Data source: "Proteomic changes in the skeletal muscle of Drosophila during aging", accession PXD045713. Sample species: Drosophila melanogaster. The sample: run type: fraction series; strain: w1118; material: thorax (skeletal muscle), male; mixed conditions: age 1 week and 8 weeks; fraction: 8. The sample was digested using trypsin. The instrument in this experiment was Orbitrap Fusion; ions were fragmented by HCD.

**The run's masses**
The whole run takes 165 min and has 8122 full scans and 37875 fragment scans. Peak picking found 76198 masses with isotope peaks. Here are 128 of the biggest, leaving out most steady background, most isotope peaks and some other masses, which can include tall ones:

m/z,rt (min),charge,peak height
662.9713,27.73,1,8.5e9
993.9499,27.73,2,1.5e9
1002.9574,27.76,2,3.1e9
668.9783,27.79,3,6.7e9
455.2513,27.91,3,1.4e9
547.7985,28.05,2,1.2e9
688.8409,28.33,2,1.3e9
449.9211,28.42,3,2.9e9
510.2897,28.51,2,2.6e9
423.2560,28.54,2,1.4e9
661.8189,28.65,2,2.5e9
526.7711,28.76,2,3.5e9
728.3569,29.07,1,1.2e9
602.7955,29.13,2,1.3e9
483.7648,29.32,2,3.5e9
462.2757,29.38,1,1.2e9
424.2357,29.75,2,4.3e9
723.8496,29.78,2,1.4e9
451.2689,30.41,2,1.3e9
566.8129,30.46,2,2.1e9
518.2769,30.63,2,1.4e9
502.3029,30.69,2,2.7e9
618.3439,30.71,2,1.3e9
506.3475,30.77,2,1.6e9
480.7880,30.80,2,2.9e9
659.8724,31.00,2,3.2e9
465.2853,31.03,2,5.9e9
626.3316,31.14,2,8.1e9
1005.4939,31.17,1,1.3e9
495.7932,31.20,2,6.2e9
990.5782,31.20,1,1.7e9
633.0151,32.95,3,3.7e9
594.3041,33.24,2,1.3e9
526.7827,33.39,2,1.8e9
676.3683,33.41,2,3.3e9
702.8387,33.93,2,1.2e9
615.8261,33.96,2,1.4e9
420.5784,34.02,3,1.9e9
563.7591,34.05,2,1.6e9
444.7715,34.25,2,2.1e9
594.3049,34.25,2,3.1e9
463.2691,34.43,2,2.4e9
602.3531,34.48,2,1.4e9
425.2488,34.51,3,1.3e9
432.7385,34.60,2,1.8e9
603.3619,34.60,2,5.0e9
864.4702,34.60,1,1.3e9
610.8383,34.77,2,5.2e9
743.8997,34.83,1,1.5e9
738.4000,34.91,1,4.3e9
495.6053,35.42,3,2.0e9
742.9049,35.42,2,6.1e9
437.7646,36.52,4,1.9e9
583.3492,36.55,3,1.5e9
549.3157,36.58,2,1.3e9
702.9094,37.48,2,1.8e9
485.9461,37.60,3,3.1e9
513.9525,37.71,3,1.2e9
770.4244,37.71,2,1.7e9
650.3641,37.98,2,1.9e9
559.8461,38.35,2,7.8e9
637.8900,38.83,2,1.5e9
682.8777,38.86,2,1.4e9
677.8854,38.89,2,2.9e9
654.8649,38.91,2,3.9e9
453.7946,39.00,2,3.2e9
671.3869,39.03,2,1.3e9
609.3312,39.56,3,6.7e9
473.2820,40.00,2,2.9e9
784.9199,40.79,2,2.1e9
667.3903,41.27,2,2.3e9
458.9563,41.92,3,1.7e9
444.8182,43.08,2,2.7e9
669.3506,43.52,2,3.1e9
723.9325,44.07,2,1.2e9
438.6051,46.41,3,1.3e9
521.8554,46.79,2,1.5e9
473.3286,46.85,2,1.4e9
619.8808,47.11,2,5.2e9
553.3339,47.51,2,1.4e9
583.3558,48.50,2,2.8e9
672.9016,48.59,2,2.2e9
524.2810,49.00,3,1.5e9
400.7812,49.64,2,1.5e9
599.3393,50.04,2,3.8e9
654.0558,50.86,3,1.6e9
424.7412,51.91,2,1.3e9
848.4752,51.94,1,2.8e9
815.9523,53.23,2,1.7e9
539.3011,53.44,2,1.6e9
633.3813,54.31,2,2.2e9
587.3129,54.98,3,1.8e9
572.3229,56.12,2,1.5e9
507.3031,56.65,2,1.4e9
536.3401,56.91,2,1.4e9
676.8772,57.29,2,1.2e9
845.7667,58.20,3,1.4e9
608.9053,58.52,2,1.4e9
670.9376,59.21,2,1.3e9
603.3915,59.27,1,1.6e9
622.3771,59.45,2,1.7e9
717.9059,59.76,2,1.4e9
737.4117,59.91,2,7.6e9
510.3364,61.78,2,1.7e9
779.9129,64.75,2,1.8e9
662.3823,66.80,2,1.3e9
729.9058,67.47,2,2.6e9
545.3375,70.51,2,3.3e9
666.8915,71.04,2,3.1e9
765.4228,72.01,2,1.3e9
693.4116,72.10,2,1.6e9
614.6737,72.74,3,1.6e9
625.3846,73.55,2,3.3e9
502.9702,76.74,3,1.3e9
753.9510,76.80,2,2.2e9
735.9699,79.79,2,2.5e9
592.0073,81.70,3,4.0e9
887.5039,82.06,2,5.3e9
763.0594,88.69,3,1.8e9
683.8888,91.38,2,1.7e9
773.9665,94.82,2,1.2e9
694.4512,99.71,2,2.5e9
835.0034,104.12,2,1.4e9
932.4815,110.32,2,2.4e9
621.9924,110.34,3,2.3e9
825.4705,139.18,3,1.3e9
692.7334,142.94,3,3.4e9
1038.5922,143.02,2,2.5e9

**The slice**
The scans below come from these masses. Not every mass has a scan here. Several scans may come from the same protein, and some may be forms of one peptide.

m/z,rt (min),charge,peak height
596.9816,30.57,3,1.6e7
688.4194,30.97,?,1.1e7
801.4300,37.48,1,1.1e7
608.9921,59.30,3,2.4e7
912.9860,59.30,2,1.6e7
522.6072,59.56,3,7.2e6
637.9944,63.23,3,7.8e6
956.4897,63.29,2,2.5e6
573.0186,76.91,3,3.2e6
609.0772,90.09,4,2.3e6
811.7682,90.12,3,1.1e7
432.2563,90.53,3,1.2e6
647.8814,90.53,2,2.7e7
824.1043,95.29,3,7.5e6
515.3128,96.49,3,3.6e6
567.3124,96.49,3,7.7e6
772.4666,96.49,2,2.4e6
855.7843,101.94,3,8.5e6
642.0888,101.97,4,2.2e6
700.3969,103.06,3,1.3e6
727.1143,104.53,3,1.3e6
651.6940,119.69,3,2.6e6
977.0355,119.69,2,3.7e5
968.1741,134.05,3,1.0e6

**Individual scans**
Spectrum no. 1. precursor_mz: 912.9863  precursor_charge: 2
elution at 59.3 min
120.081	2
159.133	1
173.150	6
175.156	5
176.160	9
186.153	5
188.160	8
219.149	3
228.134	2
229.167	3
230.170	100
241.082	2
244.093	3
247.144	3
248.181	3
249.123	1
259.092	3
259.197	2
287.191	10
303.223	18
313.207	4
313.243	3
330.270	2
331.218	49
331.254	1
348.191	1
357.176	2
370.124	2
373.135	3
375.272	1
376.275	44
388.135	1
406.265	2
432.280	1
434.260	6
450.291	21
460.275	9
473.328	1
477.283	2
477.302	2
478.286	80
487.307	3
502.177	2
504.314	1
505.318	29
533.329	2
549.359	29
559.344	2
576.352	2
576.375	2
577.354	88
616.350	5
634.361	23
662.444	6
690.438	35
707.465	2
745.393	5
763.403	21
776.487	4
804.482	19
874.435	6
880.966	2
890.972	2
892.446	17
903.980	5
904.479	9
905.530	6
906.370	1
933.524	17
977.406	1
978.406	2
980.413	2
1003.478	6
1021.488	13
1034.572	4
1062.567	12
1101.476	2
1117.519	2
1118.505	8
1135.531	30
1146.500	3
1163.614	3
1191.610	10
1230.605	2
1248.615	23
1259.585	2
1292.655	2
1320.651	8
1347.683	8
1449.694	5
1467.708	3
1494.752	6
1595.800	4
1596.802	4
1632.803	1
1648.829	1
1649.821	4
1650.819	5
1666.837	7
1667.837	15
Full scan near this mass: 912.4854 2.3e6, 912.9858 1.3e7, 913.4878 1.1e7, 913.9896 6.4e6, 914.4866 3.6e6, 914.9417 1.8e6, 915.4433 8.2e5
Ranking:
1) [TMT6plex]-TFVINEEEEEK[TMT6plex]	99%
Protein: Isoform A of Carnosine N-methyltransferase unmet (unmet, Q9I7X6-1) (or a close relative)
Fragment ions: imm. F (120.08), int. FV-CO (219.15), int. IN (228.13), intact tag (230.17), int. EE-H2O (241.08), int. NE (244.09), int. FV (247.14), int. EE (259.09), a1 (303.22), b1 (331.22), int. INE (357.18), int. EEE-H2O (370.12), int. NEE (373.14), y1 (376.28), int. EEE (388.14), a2 (450.29), b2-H2O (460.28), b2 (478.29), y2-H2O (487.31), int. NEEE (502.18), y2 (505.32), a3 (549.36), b3-H2O (559.34), b3 (577.35), y3-H2O (616.35), y3 (634.36), a4 (662.44), b4 (690.44), y4-H2O (745.39), y4 (763.40), a5 (776.49), b5 (804.48), y5-H2O (874.44), y5 (892.45), parent-H2O^2 (903.98), parent-NH3^2 (904.48), a6 (905.53), b6 (933.52), y6-H2O (1003.48), y6 (1021.49), a7 (1034.57), b7 (1062.57), y7-H2O (1117.52), y7-NH3 (1118.51), y7 (1135.53), a8 (1163.61), b8 (1191.61), y8-H2O (1230.61), y8 (1248.62), a9 (1292.66), b9 (1320.65), y9 (1347.68), b10 (1449.69), y10 (1494.75)

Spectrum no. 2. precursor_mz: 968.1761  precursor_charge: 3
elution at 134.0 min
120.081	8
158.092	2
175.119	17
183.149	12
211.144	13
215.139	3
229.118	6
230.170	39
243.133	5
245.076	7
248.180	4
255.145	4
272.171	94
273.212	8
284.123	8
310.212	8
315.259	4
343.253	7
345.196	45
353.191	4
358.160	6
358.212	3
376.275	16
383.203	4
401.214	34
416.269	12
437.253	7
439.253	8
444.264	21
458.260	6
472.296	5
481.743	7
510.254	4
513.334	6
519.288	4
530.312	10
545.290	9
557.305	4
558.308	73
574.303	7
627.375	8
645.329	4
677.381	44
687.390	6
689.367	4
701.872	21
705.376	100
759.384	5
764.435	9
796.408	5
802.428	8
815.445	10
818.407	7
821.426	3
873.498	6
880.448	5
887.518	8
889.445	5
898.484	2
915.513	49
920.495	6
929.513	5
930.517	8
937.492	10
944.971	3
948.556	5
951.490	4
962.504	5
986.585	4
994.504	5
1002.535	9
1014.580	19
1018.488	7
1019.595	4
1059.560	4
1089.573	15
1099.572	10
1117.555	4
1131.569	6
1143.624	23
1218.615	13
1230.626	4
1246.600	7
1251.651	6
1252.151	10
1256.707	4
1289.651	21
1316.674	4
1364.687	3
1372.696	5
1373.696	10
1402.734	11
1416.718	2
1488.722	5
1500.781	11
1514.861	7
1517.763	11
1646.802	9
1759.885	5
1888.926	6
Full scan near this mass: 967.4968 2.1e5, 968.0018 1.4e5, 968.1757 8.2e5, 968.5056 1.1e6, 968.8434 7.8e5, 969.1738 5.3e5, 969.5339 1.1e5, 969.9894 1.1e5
Ranking:
1) [TMT6plex]-DVNFPLVELEDIAESEK[TMT6plex]DEPR	99%
Protein: Uncharacterized protein, isoform A (CG18499, Q9VKQ0)
Fragment ions: imm. F (120.08), y1-NH3 (158.09), y1 (175.12), int. PL-CO (183.15), int. PL (211.14), int. EL-CO (215.14), int. VE (229.12), intact tag (230.17), int. EL (243.13), int. ED (245.08), y2-NH3 (255.15), y2 (272.17), int. PLV (310.21), b1 (345.20), int. LED (358.16), int. FPL (358.21), y3-H2O (383.20), y3 (401.21), a2 (416.27), y5^2 (437.25), int. PLVE (439.25), b2 (444.26), a3 (530.31), y7^2 (545.29), b3 (558.31), y9^2 (645.33), a4 (677.38), int. SEK[TMT6plex]D (689.37), y10^2 (701.87), b4 (705.38), y11^2 (759.38), b5 (802.43), y5 (873.50), y13^2 (880.45), a6 (887.52), b6-NH3 (898.48), b6 (915.51), y14^2 (944.97), parent-NH3^3 (962.50), a7 (986.59), y15^2 (994.50), y6 (1002.54), b7 (1014.58), y7 (1089.57), y17^2 (1099.57), b8 (1143.62), y8 (1218.62), b18^2 (1251.65), b18^2+i (1252.15), b9 (1256.71), y9 (1289.65), y10 (1402.73), b11 (1500.78), y11 (1517.76), y12 (1646.80), y13 (1759.89), y14 (1888.93)
Probable second peptide in the scan: [TMT6plex]-DGATLQM[Oxidation]GIGSIPDAVLAALHNHK[TMT6plex] [z=3] - y1 (376.28), y2 (513.33), b4 (574.30), y3 (627.38), b5 (687.39), y4 (764.44), b6 (815.45), y6 (948.56), y7 (1019.60), y12 (1514.86)

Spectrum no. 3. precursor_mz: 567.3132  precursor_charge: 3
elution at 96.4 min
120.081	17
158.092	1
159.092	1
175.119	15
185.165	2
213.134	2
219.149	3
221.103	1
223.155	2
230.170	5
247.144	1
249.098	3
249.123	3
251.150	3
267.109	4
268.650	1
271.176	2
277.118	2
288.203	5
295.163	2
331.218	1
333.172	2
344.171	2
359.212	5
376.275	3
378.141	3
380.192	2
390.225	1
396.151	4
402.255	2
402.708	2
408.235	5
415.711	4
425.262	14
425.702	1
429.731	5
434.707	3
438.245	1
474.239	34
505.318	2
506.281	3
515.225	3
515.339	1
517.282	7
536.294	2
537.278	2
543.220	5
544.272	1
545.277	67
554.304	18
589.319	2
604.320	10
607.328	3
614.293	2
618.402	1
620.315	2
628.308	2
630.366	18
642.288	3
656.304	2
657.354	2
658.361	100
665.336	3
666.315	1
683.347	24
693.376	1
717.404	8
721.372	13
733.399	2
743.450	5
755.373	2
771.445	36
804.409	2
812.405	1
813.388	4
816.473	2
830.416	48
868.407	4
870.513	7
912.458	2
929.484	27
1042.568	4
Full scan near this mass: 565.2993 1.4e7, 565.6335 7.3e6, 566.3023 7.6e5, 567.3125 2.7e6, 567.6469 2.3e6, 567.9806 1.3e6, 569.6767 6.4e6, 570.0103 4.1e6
Ranking:
1) [TMT6plex]-EDALIVFEEHIR	99%
Protein: LD24714p (Prp40, Q9VQK5)
Fragment ions: imm. F (120.08), y1-NH3 (158.09), y1 (175.12), y3^2 (213.13), int. VF-CO (219.15), int. HI-CO (223.16), intact tag (230.17), int. VF (247.14), int. EH-H2O (249.10), int. FE-CO (249.12), int. HI (251.15), int. EH (267.11), y4-H2O^2 (268.65), y2-NH3 (271.18), int. FE (277.12), y2 (288.20), a1 (331.22), y5-H2O^2 (333.17), b1 (359.21), int. EEH-H2O (378.14), int. EHI (380.19), int. EEH (396.15), y3-NH3 (408.24), y6^2 (415.71), y3 (425.26), b2 (474.24), a3 (517.28), y4-H2O (536.29), y4-NH3 (537.28), int. FEEH (543.22), b3 (545.28), y4 (554.30), a4 (630.37), b4 (658.36), y5-H2O (665.34), y5-NH3 (666.32), y5 (683.35), a5 (743.45), b5 (771.45), y6-H2O (812.41), y6-NH3 (813.39), y6 (830.42), b6 (870.51), y7-NH3 (912.46), y7 (929.48), y8 (1042.57)

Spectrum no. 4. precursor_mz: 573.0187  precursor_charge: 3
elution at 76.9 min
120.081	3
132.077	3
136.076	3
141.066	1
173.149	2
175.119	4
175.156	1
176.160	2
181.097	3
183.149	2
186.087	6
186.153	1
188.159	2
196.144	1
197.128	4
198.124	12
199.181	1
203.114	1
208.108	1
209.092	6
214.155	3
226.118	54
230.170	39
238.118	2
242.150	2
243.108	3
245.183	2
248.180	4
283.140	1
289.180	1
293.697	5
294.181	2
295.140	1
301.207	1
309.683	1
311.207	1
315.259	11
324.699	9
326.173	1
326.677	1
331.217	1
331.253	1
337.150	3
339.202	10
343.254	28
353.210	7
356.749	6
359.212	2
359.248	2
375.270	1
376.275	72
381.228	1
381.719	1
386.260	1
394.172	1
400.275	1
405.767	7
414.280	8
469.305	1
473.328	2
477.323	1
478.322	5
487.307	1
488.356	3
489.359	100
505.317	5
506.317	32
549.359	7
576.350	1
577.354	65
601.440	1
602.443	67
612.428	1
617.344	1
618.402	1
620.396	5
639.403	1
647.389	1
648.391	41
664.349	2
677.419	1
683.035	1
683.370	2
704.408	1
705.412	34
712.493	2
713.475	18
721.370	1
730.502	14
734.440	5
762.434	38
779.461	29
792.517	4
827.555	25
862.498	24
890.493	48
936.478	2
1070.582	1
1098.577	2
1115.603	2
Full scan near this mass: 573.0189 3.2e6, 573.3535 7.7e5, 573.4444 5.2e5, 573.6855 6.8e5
Ranking:
1) [TMT6plex]-LYAAGGQPQILK[TMT6plex]	99%
Protein: Fatty acid synthase (FASN2, M9PB21)
Fragment ions: imm. Y (136.08), int. GQ (186.09), int. QP-CO (198.12), int. QI-CO (214.16), int. QP (226.12), intact tag (230.17), int. QI (242.15), int. GGQ (243.11), y2^2 (245.18), int. GQP (283.14), a1 (315.26), int. PQI (339.20), b1 (343.25), y1-NH3 (359.25), y1 (376.28), y5-NH3^2 (405.77), y5^2 (414.28), a2 (478.32), y2 (489.36), b2 (506.32), a3 (549.36), b3 (577.35), y3 (602.44), a4 (620.40), b4 (648.39), a5 (677.42), b5 (705.41), y4-H2O (712.49), y4-NH3 (713.48), y4 (730.50), a6 (734.44), b6 (762.43), y5 (827.56), a7 (862.50), b7 (890.49), b9-NH3 (1098.58), b9 (1115.60)

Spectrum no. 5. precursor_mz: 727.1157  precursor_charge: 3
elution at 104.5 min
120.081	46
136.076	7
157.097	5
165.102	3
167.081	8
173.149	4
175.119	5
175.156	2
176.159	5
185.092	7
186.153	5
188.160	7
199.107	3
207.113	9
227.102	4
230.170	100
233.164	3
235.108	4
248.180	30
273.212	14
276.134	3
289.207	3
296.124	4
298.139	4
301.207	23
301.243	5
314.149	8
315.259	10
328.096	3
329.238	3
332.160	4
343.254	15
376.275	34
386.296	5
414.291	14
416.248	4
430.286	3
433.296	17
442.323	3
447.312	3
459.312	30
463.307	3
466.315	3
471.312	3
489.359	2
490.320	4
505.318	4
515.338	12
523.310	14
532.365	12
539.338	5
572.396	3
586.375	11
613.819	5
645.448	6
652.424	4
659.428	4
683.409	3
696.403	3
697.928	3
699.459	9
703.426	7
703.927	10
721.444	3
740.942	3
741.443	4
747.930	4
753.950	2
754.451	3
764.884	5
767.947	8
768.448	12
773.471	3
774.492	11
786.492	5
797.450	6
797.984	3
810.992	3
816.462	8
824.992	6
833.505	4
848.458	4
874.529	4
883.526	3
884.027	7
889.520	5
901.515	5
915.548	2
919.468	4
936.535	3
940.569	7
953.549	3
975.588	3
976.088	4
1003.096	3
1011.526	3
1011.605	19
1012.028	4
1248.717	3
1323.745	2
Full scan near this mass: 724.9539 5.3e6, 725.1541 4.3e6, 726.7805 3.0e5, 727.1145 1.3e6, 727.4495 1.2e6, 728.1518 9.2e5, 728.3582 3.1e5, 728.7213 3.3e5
Ranking:
1) [TMT6plex]-AITALSFK[TMT6plex]DEIVGK[TMT6plex]	99%
Protein: Protein LST8 homolog (Lst8, Q9W328)
Fragment ions: imm. F (120.08), intact tag (230.17), a1 (273.21), b1 (301.21), y1 (376.28), a2 (386.30), b2 (414.29), y2 (433.30), b3 (515.34), y3 (532.37), b4 (586.38), y4 (645.45), b5 (699.46), b9^2 (703.43), b9^2+i (703.93), parent-NH3^3 (721.44), y9^2 (740.94), y9^2+i (741.44), b10^2 (767.95), b10^2+i (768.45), y5 (774.49), b6 (786.49), y12^2 (883.53), y6 (889.52), b7-H2O (915.55)

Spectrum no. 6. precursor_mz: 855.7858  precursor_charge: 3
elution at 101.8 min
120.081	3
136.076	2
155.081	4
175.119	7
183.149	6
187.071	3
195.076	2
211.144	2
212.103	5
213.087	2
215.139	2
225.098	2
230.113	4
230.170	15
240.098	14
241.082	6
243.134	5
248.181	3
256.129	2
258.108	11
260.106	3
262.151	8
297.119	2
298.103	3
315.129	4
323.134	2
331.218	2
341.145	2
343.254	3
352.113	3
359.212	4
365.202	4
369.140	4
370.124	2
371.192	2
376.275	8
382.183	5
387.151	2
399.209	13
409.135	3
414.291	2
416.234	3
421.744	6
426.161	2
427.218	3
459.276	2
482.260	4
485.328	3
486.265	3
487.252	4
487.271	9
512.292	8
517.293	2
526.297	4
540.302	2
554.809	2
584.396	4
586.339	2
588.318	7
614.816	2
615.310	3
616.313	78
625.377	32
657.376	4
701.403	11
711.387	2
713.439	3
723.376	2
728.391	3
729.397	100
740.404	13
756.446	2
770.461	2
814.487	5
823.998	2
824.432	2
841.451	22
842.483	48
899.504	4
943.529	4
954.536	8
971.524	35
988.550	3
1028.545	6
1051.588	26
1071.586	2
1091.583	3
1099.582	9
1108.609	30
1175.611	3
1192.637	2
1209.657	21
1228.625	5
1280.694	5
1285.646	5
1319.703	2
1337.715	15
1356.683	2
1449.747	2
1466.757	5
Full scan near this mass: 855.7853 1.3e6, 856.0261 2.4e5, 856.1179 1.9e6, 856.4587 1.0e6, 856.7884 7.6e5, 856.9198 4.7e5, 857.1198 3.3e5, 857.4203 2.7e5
Ranking:
1) [TMT6plex]-EGAEIIEQEGATGPLTDLLHSR	99%
Protein: Armadillo segment polarity protein (arm, P18824)
Fragment ions: int. GP (155.08), y1 (175.12), int. PL-CO (183.15), int. EG (187.07), int. PL (211.14), int. GAT-H2O (212.10), int. LT (215.14), int. HS (225.10), int. GAT (230.11), intact tag (230.17), int. EQ-H2O (240.10), int. EI (243.13), int. TGP (256.13), int. EQ (258.11), y2 (262.15), int. QEG-H2O (297.12), int. QEG (315.13), a1 (331.22), b1 (359.21), int. EQE-H2O (369.14), int. IEQ (371.19), y3-NH3 (382.18), int. EQE (387.15), y3 (399.21), b2 (416.23), int. PLTD (427.22), a3 (459.28), b3 (487.27), y4 (512.29), y9-H2O^2 (517.29), y9^2 (526.30), int. PLTDL (540.30), y10^2 (554.81), a4 (588.32), b4 (616.31), y5 (625.38), a5 (701.40), b5-H2O (711.39), y6-NH3 (723.38), b5 (729.40), y6 (740.40), a6 (814.49), y7-NH3 (824.43), y7 (841.45), b6 (842.48), a7 (943.53), y8 (954.54), b7 (971.52), y9 (1051.59), a8 (1071.59), y10-NH3 (1091.58), b8 (1099.58), y10 (1108.61), y11-NH3 (1192.64), y11 (1209.66), b9 (1228.63), y12 (1280.69), b10 (1285.65), y13-H2O (1319.70), y13 (1337.72), b11 (1356.68), y14 (1466.76)

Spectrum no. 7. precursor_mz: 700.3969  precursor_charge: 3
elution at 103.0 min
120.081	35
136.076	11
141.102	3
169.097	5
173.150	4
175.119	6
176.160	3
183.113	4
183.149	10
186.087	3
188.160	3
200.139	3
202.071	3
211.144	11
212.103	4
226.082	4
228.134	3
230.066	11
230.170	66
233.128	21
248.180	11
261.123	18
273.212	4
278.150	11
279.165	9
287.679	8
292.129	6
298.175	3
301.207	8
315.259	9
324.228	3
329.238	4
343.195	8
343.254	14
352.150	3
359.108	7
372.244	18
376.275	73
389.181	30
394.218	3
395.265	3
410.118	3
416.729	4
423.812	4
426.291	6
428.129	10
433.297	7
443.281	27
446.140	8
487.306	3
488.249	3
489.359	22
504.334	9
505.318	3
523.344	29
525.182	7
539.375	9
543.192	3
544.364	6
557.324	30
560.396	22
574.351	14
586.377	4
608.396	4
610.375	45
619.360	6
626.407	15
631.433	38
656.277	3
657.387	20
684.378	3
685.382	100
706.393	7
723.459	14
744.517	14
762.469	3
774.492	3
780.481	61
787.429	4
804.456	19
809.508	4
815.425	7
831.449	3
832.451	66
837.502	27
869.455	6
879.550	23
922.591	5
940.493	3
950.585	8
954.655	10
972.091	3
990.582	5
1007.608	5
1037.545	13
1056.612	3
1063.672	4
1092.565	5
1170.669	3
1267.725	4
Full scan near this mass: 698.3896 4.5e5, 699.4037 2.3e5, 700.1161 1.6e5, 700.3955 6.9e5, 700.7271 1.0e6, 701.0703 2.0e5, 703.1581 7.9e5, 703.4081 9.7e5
Ranking:
1) [TMT6plex]-AAANQFPYQVGLSFK[TMT6plex]	99%
Protein: FI20807p1 (CG10477-RA, L7S4W3)
Fragment ions: imm. F (120.08), imm. Y (136.08), int. AN (186.09), int. QV-CO (200.14), int. QV (228.13), intact tag (230.17), int. PY-CO (233.13), int. PY (261.12), a1 (273.21), int. YQ (292.13), b1 (301.21), b2 (372.24), y1 (376.28), int. PYQ (389.18), b3 (443.28), int. PYQV (488.25), y2 (523.34), b4 (557.32), y3 (610.38), a5 (657.39), b5 (685.38), y4 (723.46), y5-H2O (762.47), y5 (780.48), a6 (804.46), b6-NH3 (815.43), b6 (832.45), y6 (879.55), y7-NH3 (990.58), y7 (1007.61), b8 (1092.57), y8 (1170.67), y9 (1267.73)

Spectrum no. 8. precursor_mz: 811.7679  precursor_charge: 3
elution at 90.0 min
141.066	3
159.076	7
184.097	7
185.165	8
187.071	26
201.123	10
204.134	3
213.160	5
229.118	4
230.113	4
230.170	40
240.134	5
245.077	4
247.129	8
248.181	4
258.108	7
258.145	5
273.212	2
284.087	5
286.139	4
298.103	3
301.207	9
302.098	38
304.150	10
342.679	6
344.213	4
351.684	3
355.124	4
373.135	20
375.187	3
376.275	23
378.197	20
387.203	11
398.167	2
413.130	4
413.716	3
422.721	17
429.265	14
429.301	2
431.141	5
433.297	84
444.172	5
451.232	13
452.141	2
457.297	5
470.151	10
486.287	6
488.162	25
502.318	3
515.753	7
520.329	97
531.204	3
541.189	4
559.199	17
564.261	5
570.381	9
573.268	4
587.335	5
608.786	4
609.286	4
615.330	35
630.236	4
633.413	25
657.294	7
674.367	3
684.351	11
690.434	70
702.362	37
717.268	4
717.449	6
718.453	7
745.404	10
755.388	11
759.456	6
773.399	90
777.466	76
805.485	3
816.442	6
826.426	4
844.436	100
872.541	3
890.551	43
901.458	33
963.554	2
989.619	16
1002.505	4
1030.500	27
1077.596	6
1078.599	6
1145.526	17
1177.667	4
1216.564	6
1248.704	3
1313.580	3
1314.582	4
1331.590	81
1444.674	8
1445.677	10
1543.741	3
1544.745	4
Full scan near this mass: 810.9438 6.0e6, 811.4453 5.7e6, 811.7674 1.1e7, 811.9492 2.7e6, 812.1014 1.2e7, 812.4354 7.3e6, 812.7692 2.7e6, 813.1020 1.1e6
Ranking:
1) [TMT6plex]-AQGESAAGEDADIVISGLSGK[TMT6plex]	99%
Protein: Fatty acid synthase (FASN2, M9PB21)
Fragment ions: int. SA-H2O (141.07), int. SA (159.08), int. IV-CO (185.17), int. GE (187.07), int. IS (201.12), int. IV (213.16), int. DI (229.12), int. SAA (230.11), intact tag (230.17), int. ISG-H2O (240.13), int. ED (245.08), int. AGE (258.11), int. ISG (258.15), a1 (273.21), int. GED-H2O (284.09), b1 (301.21), int. GED (302.10), int. AGED (373.14), y1 (376.28), b2 (429.27), int. EDAD (431.14), y2 (433.30), b3 (486.29), y3-H2O (502.32), y3 (520.33), a4 (587.34), b4 (615.33), y4 (633.41), a5 (674.37), b5-H2O (684.35), y5 (690.43), b5 (702.36), a6 (745.40), b6-H2O (755.39), y6-H2O (759.46), b6 (773.40), y6 (777.47), a7 (816.44), b7-H2O (826.43), b7 (844.44), y7-H2O (872.54), y7 (890.55), b8 (901.46), y8 (989.62), a9 (1002.51), b9 (1030.50), b10 (1145.53), b11 (1216.56), b12-H2O (1313.58), b12-H2O+i (1314.58), b12 (1331.59), b13 (1444.67), b13+i (1445.68), b14 (1543.74), b14+i (1544.75)

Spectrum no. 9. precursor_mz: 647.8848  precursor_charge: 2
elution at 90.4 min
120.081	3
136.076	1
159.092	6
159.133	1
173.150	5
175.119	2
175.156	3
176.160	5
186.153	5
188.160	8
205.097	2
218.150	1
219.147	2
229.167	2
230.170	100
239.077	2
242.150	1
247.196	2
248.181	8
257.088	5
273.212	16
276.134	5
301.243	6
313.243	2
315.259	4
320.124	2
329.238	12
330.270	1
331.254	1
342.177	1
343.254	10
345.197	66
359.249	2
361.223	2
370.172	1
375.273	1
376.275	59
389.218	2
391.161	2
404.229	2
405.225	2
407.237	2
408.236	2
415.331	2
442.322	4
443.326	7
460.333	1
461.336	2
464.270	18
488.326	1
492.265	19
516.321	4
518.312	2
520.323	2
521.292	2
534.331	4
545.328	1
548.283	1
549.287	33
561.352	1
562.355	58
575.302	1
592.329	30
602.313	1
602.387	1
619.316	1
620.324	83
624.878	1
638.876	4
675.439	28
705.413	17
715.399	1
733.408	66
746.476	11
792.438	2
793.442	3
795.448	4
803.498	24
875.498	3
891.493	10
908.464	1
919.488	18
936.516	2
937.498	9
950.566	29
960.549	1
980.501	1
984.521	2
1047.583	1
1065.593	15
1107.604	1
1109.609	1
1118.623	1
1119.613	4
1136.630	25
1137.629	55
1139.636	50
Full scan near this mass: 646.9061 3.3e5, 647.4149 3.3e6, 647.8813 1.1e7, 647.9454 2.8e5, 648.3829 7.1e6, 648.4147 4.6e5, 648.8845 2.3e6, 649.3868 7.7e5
Ranking:
1) [TMT6plex]-DFGALWK[TMT6plex]	99%
Protein: RE34768p (Alg-2, Q8SYT2)
Fragment ions: imm. F (120.08), imm. W (159.09), int. FG (205.10), intact tag (230.17), int. GAL (242.15), int. FGA (276.13), b1 (345.20), y1-NH3 (359.25), y1 (376.28), int. FGAL (389.22), a2 (464.27), b2 (492.27), a3 (521.29), y2-NH3 (545.33), b3 (549.29), y2 (562.36), a4 (592.33), b4-H2O (602.31), b4 (620.32), parent-H2O^2 (638.88), y3 (675.44), a5 (705.41), b5-H2O (715.40), b5 (733.41), y4 (746.48), y5 (803.50), a6 (891.49), b6 (919.49), y6 (950.57)

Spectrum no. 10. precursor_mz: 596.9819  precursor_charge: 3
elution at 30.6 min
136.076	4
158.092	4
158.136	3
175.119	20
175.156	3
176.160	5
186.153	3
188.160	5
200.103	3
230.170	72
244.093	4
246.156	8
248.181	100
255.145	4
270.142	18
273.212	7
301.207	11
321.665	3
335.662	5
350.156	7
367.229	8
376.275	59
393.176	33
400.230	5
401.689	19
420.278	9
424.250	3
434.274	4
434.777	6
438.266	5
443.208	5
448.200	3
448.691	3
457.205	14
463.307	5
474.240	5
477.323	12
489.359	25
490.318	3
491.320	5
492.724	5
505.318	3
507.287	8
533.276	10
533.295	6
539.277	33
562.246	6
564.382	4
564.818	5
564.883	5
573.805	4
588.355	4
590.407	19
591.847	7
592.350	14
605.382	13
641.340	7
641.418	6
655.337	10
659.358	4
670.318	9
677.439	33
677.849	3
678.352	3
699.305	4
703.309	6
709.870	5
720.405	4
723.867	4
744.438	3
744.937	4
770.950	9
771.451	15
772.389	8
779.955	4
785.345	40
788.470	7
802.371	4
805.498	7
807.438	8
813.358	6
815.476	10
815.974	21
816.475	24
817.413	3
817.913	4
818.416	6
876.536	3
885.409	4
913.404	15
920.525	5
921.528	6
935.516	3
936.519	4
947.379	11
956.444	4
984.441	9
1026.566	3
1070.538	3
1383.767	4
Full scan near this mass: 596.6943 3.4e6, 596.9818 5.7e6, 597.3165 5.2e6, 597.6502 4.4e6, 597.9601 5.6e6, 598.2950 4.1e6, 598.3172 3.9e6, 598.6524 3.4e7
Ranking:
1) [TMT6plex]-HGDMDQAQSTLK[TMT6plex]	99%
Protein: Isoform A of Carnosine N-methyltransferase unmet (unmet, Q9I7X6-1)
Fragment ions: intact tag (230.17), b3^2 (270.14), b4^2 (335.66), b1 (367.23), y1 (376.28), b5^2 (393.18), b2 (424.25), b6-H2O^2 (448.20), b6-NH3^2 (448.69), b6^2 (457.21), y2 (489.36), b7^2 (492.72), b3 (539.28), y3 (590.41), b4 (670.32), y4 (677.44), b5 (785.35), y5-NH3 (788.47), y5 (805.50), y6 (876.54), a6 (885.41), b6 (913.40), a7 (956.44), b7 (984.44)

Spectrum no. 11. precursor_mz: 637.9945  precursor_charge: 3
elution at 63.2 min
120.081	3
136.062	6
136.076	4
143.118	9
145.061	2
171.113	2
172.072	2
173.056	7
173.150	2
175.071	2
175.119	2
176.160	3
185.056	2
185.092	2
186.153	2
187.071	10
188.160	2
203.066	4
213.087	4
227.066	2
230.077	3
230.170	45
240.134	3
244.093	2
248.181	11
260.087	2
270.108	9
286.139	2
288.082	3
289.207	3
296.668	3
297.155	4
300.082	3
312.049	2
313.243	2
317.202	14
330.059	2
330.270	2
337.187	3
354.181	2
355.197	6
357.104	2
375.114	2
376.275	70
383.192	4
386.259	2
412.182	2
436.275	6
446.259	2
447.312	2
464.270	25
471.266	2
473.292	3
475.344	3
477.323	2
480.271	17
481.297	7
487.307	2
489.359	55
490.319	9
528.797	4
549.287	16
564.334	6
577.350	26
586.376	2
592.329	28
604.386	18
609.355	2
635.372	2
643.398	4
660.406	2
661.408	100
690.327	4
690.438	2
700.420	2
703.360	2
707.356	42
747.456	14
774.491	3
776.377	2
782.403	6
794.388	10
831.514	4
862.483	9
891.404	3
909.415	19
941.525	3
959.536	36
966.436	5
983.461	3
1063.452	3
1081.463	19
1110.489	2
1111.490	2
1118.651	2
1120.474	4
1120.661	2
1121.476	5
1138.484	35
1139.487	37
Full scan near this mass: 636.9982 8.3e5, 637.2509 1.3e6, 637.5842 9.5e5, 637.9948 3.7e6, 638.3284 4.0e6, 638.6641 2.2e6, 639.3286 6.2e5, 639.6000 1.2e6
Ranking:
1) [TMT6plex]-SFQDSDGDGIGDLK[TMT6plex]	99%
Protein: Maltase A2 (Mal-A2, P07191)
Fragment ions: imm. F (120.08), int. GI-CO (143.12), int. DG-CO (145.06), int. GI (171.11), int. DG (173.06), int. DS-CO (175.07), int. DS-H2O (185.06), int. DS (203.07), int. GDG (230.08), intact tag (230.17), int. QD (244.09), int. SDG (260.09), int. DGI (286.14), int. DGD (288.08), a1 (289.21), b1 (317.20), int. DSDG (375.11), y1 (376.28), a2 (436.28), b2-H2O (446.26), b2 (464.27), y2 (489.36), a3 (564.33), y3-H2O (586.38), b3 (592.33), y3 (604.39), y4-H2O (643.40), y4 (661.41), b4-NH3 (690.33), b4 (707.36), y5 (774.49), b5-H2O (776.38), b5 (794.39), y6 (831.51), b6-H2O (891.40), b6 (909.42), b7 (966.44), b8-H2O (1063.45), b8 (1081.46), a9 (1110.49), a9+i (1111.49), b9-H2O (1120.47), b9-H2O+i (1121.48), b9 (1138.48), b9+i (1139.49)

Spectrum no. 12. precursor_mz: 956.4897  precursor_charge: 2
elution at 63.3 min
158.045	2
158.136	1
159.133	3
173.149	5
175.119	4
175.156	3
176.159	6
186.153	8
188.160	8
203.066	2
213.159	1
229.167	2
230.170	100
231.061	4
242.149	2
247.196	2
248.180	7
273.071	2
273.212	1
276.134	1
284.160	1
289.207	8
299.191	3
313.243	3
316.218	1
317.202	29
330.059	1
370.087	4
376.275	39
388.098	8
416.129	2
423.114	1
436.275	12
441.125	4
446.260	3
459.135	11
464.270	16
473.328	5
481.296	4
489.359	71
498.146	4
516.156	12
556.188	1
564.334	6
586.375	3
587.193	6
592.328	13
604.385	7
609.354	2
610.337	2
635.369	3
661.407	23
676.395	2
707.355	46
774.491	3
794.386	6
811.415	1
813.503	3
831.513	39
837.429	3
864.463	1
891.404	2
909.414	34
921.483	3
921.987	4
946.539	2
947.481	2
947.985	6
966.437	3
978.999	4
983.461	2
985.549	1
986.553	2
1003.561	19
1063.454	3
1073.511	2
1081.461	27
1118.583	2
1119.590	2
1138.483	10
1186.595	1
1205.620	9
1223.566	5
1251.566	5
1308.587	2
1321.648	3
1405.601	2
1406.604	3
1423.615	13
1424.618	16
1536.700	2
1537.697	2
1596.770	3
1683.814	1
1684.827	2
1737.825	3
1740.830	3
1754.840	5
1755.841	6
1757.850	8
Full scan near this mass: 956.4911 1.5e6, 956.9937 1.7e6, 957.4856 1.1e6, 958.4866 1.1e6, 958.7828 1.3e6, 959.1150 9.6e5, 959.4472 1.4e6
The same neutral mass as scan 11, in a different charge state and at about the same time. The peaks in common include that scan's b8, b9, y1, y2, y3, y4, y5 and y6.
Ranking:
1) [TMT6plex]-SFQDSDGDGIGDLK[TMT6plex]	99%
Protein: Maltase A2 (Mal-A2, P07191)
Fragment ions: int. DS (203.07), intact tag (230.17), int. FQ (276.13), a1 (289.21), b1 (317.20), y1 (376.28), a2 (436.28), b2-H2O (446.26), b2 (464.27), y2 (489.36), a3 (564.33), y3-H2O (586.38), b3 (592.33), y3 (604.39), y4 (661.41), b4 (707.36), y5 (774.49), b5 (794.39), y6-H2O (813.50), y6 (831.51), b6-H2O (891.40), b6 (909.41), y7 (946.54), parent-H2O^2 (947.48), b7 (966.44), y8-H2O (985.55), y8 (1003.56), b8-H2O (1063.45), b8 (1081.46), y9 (1118.58), y9+i (1119.59), b9 (1138.48), y10 (1205.62), a10 (1223.57), b10 (1251.57), b11 (1308.59), b12-H2O (1405.60), b12-H2O+i (1406.60), b12 (1423.62), b12+i (1424.62), b13 (1536.70), b13+i (1537.70)

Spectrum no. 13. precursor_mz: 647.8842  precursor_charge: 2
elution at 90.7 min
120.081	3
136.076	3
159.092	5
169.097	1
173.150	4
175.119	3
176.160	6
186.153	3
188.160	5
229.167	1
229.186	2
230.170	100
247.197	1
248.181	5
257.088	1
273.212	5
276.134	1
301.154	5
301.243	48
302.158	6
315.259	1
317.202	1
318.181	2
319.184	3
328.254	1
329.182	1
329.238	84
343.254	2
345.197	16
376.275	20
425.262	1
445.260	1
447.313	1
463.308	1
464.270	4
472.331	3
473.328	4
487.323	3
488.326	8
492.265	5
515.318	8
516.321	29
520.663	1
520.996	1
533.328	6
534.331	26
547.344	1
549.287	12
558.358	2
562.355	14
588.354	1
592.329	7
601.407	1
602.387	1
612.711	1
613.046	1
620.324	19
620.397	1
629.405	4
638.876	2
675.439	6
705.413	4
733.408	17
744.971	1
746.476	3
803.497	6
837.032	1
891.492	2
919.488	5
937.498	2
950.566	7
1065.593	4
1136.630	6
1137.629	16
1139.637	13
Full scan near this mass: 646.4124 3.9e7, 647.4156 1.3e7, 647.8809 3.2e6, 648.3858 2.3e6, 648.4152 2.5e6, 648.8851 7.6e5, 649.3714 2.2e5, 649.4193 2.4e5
Same precursor as scan 9 and at about the same time. The peaks in common include scan 9's b5, b6, y1, y2, y3, y4, y5 and y6.
Ranking:
1) [TMT6plex]-DFGALWK[TMT6plex]	99%
Protein: RE34768p (Alg-2, Q8SYT2)
Fragment ions: imm. F (120.08), imm. W (159.09), intact tag (230.17), int. FGA (276.13), a1 (317.20), b1 (345.20), y1 (376.28), a2 (464.27), b2 (492.27), b3 (549.29), y2 (562.36), a4 (592.33), b4 (620.32), parent-H2O^2 (638.88), y3 (675.44), a5 (705.41), b5 (733.41), y4 (746.48), y5 (803.50), a6 (891.49), b6 (919.49), y6 (950.57)

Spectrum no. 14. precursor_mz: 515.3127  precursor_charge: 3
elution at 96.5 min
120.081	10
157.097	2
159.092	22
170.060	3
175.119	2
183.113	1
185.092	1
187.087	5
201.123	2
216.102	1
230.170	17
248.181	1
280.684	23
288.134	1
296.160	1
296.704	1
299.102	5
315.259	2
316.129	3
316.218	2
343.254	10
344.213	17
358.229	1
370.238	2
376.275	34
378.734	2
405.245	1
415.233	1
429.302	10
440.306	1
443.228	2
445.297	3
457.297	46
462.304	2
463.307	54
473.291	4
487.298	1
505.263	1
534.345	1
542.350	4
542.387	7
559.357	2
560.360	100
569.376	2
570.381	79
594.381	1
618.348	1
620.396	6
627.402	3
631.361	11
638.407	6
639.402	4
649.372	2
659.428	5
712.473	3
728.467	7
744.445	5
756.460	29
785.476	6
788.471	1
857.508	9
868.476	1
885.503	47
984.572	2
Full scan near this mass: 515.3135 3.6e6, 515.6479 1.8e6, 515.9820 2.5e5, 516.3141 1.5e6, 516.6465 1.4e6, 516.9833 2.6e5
Ranking:
1) [TMT6plex]-NLLWEVPSK[TMT6plex]	99%
Protein: Fatty acid synthase (FASN2, M9PB21)
Fragment ions: int. PS-CO (157.10), imm. W (159.09), int. PS (185.09), intact tag (230.17), y3^2 (280.68), int. WE-CO (288.13), int. WE (316.13), a1 (316.22), b1 (344.21), y1 (376.28), a2 (429.30), y2-H2O (445.30), b2 (457.30), y2 (463.31), y3-H2O (542.35), a3 (542.39), y3 (560.36), b3 (570.38), y4 (659.43), a4 (728.47), b4 (756.46), y5 (788.47), a5 (857.51), b5-NH3 (868.48), b5 (885.50), b6 (984.57)
Probable second peptide in the scan: [TMT6plex]-LPPTFLDASK[TMT6plex] [z=3] - b2 (440.31), y3 (534.35), b4 (638.41), y4 (649.37), b5 (785.48)

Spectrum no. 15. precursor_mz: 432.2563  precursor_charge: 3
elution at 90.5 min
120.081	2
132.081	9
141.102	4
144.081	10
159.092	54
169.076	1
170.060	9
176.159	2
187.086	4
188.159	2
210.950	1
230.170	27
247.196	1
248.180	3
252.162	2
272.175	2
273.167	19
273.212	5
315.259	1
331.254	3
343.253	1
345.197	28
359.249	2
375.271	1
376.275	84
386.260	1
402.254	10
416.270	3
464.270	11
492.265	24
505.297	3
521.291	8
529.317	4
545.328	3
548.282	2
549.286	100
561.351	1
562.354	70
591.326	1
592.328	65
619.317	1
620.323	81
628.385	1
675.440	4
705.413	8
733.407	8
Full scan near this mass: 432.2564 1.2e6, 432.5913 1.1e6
The same neutral mass as scan 13, in a different charge state and at about the same time. Shared peaks include that scan's b1, b2, b3, b4, b5, y1, y2 and y3.
Ranking:
1) [TMT6plex]-DFGALWK[TMT6plex]	99%
Protein: RE34768p (Alg-2, Q8SYT2)
Fragment ions: imm. F (120.08), imm. W (159.09), intact tag (230.17), y2-NH3^2 (273.17), b1 (345.20), y1-NH3 (359.25), y1 (376.28), y5^2 (402.25), a2 (464.27), b2 (492.27), a3 (521.29), y2-NH3 (545.33), b3 (549.29), y2 (562.35), a4 (592.33), b4 (620.32), y3 (675.44), a5 (705.41), b5 (733.41)

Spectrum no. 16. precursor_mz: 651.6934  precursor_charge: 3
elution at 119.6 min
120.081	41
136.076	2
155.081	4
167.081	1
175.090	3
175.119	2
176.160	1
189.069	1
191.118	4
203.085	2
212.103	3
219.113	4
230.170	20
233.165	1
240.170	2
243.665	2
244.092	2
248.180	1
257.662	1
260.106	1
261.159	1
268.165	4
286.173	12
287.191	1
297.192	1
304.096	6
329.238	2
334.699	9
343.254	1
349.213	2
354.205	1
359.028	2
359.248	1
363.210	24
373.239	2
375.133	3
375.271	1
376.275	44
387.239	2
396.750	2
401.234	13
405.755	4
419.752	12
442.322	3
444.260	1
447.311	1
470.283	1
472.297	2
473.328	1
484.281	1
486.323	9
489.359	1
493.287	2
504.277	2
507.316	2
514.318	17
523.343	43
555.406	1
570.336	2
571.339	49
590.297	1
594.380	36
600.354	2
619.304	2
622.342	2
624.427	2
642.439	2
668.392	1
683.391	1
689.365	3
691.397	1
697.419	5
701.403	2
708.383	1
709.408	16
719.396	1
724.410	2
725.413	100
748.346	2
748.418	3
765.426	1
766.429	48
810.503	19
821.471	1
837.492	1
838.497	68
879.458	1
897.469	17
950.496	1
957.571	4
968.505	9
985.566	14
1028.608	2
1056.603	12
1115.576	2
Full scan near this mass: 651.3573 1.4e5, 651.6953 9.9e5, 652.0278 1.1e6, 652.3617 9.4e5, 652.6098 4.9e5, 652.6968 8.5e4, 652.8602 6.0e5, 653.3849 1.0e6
Ranking:
1) [TMT6plex]-GNIGPGLFAMGDAFK[TMT6plex]	99%
Protein: FI17861p1 (Dmel\CG16700, Q9VX84)
Fragment ions: imm. F (120.08), int. GP (155.08), int. AM-CO (175.09), int. MG (189.07), int. FA-CO (191.12), int. AM (203.09), int. GPG (212.10), int. FA (219.11), intact tag (230.17), int. LF-CO (233.17), int. GDA (244.09), int. AMG (260.11), int. LF (261.16), int. IGP (268.17), b1 (287.19), int. MGD (304.10), y1-NH3 (359.25), a2 (373.24), int. AMGD (375.13), y1 (376.28), b2 (401.23), a3 (486.32), b3 (514.32), y2 (523.34), b4 (571.34), y3 (594.38), b5 (668.39), y4-H2O (691.40), a6 (697.42), b6-NH3 (708.38), y4 (709.41), b6 (725.41), y5-H2O (748.42), y5 (766.43), a7 (810.50), b7-NH3 (821.47), b7 (838.50), y6-H2O (879.46), y6 (897.47), y7-H2O (950.50), a8 (957.57), y7 (968.51), b8 (985.57), a9 (1028.61), b9 (1056.60), y8 (1115.58)

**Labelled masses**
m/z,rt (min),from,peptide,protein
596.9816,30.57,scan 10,[TMT6plex]-HGDMDQAQSTLK[TMT6plex],unmet
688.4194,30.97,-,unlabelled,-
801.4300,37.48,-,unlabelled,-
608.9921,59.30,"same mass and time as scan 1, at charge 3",[TMT6plex]-TFVINEEEEEK[TMT6plex],unmet (or a close relative)
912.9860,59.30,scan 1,[TMT6plex]-TFVINEEEEEK[TMT6plex],unmet (or a close relative)
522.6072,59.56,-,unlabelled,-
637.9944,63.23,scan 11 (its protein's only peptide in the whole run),[TMT6plex]-SFQDSDGDGIGDLK[TMT6plex],Mal-A2 (rests on one peptide)
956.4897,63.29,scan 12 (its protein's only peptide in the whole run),[TMT6plex]-SFQDSDGDGIGDLK[TMT6plex],Mal-A2 (rests on one peptide)
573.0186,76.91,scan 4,[TMT6plex]-LYAAGGQPQILK[TMT6plex],FASN2
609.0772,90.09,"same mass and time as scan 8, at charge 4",[TMT6plex]-AQGESAAGEDADIVISGLSGK[TMT6plex],FASN2
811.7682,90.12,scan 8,[TMT6plex]-AQGESAAGEDADIVISGLSGK[TMT6plex],FASN2
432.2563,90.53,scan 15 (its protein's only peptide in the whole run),[TMT6plex]-DFGALWK[TMT6plex],Alg-2 (rests on one peptide)
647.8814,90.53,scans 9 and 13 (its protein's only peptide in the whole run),[TMT6plex]-DFGALWK[TMT6plex],Alg-2 (rests on one peptide)
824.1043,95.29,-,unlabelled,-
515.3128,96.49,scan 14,[TMT6plex]-NLLWEVPSK[TMT6plex],FASN2
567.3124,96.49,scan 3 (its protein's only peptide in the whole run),[TMT6plex]-EDALIVFEEHIR,Prp40 (rests on one peptide)
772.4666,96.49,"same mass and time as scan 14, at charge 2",[TMT6plex]-NLLWEVPSK[TMT6plex],FASN2
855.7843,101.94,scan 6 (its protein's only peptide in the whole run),[TMT6plex]-EGAEIIEQEGATGPLTDLLHSR,arm (rests on one peptide)
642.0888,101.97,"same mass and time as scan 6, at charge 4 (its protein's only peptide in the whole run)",[TMT6plex]-EGAEIIEQEGATGPLTDLLHSR,arm (rests on one peptide)
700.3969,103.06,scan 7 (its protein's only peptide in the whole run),[TMT6plex]-AAANQFPYQVGLSFK[TMT6plex],FI20807p1 (L7S4W3) (rests on one peptide)
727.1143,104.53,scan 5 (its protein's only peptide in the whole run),[TMT6plex]-AITALSFK[TMT6plex]DEIVGK[TMT6plex],Lst8 (rests on one peptide)
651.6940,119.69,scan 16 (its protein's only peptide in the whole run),[TMT6plex]-GNIGPGLFAMGDAFK[TMT6plex],FI17861p1 (Q9VX84) (rests on one peptide)
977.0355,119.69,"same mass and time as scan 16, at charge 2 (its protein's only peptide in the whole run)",[TMT6plex]-GNIGPGLFAMGDAFK[TMT6plex],FI17861p1 (Q9VX84) (rests on one peptide)
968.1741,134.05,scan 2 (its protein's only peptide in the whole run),[TMT6plex]-DVNFPLVELEDIAESEK[TMT6plex]DEPR,"Uncharacterized protein, isoform A (Q9VKQ0) (rests on one peptide)"

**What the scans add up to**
- Scans 1 and 10: 2 peptides of Isoform A of Carnosine N-methyltransferase unmet (unmet, Q9I7X6-1). These scans cover residues 22-32 and 122-133 of its 439 residues. 1 of the peptides could also come from a close relative.
- Scans 4, 8 and 14: 3 peptides of Fatty acid synthase (FASN2, M9PB21). These scans cover residues 7-27, 828-839 and 1538-1546 of its 2410 residues.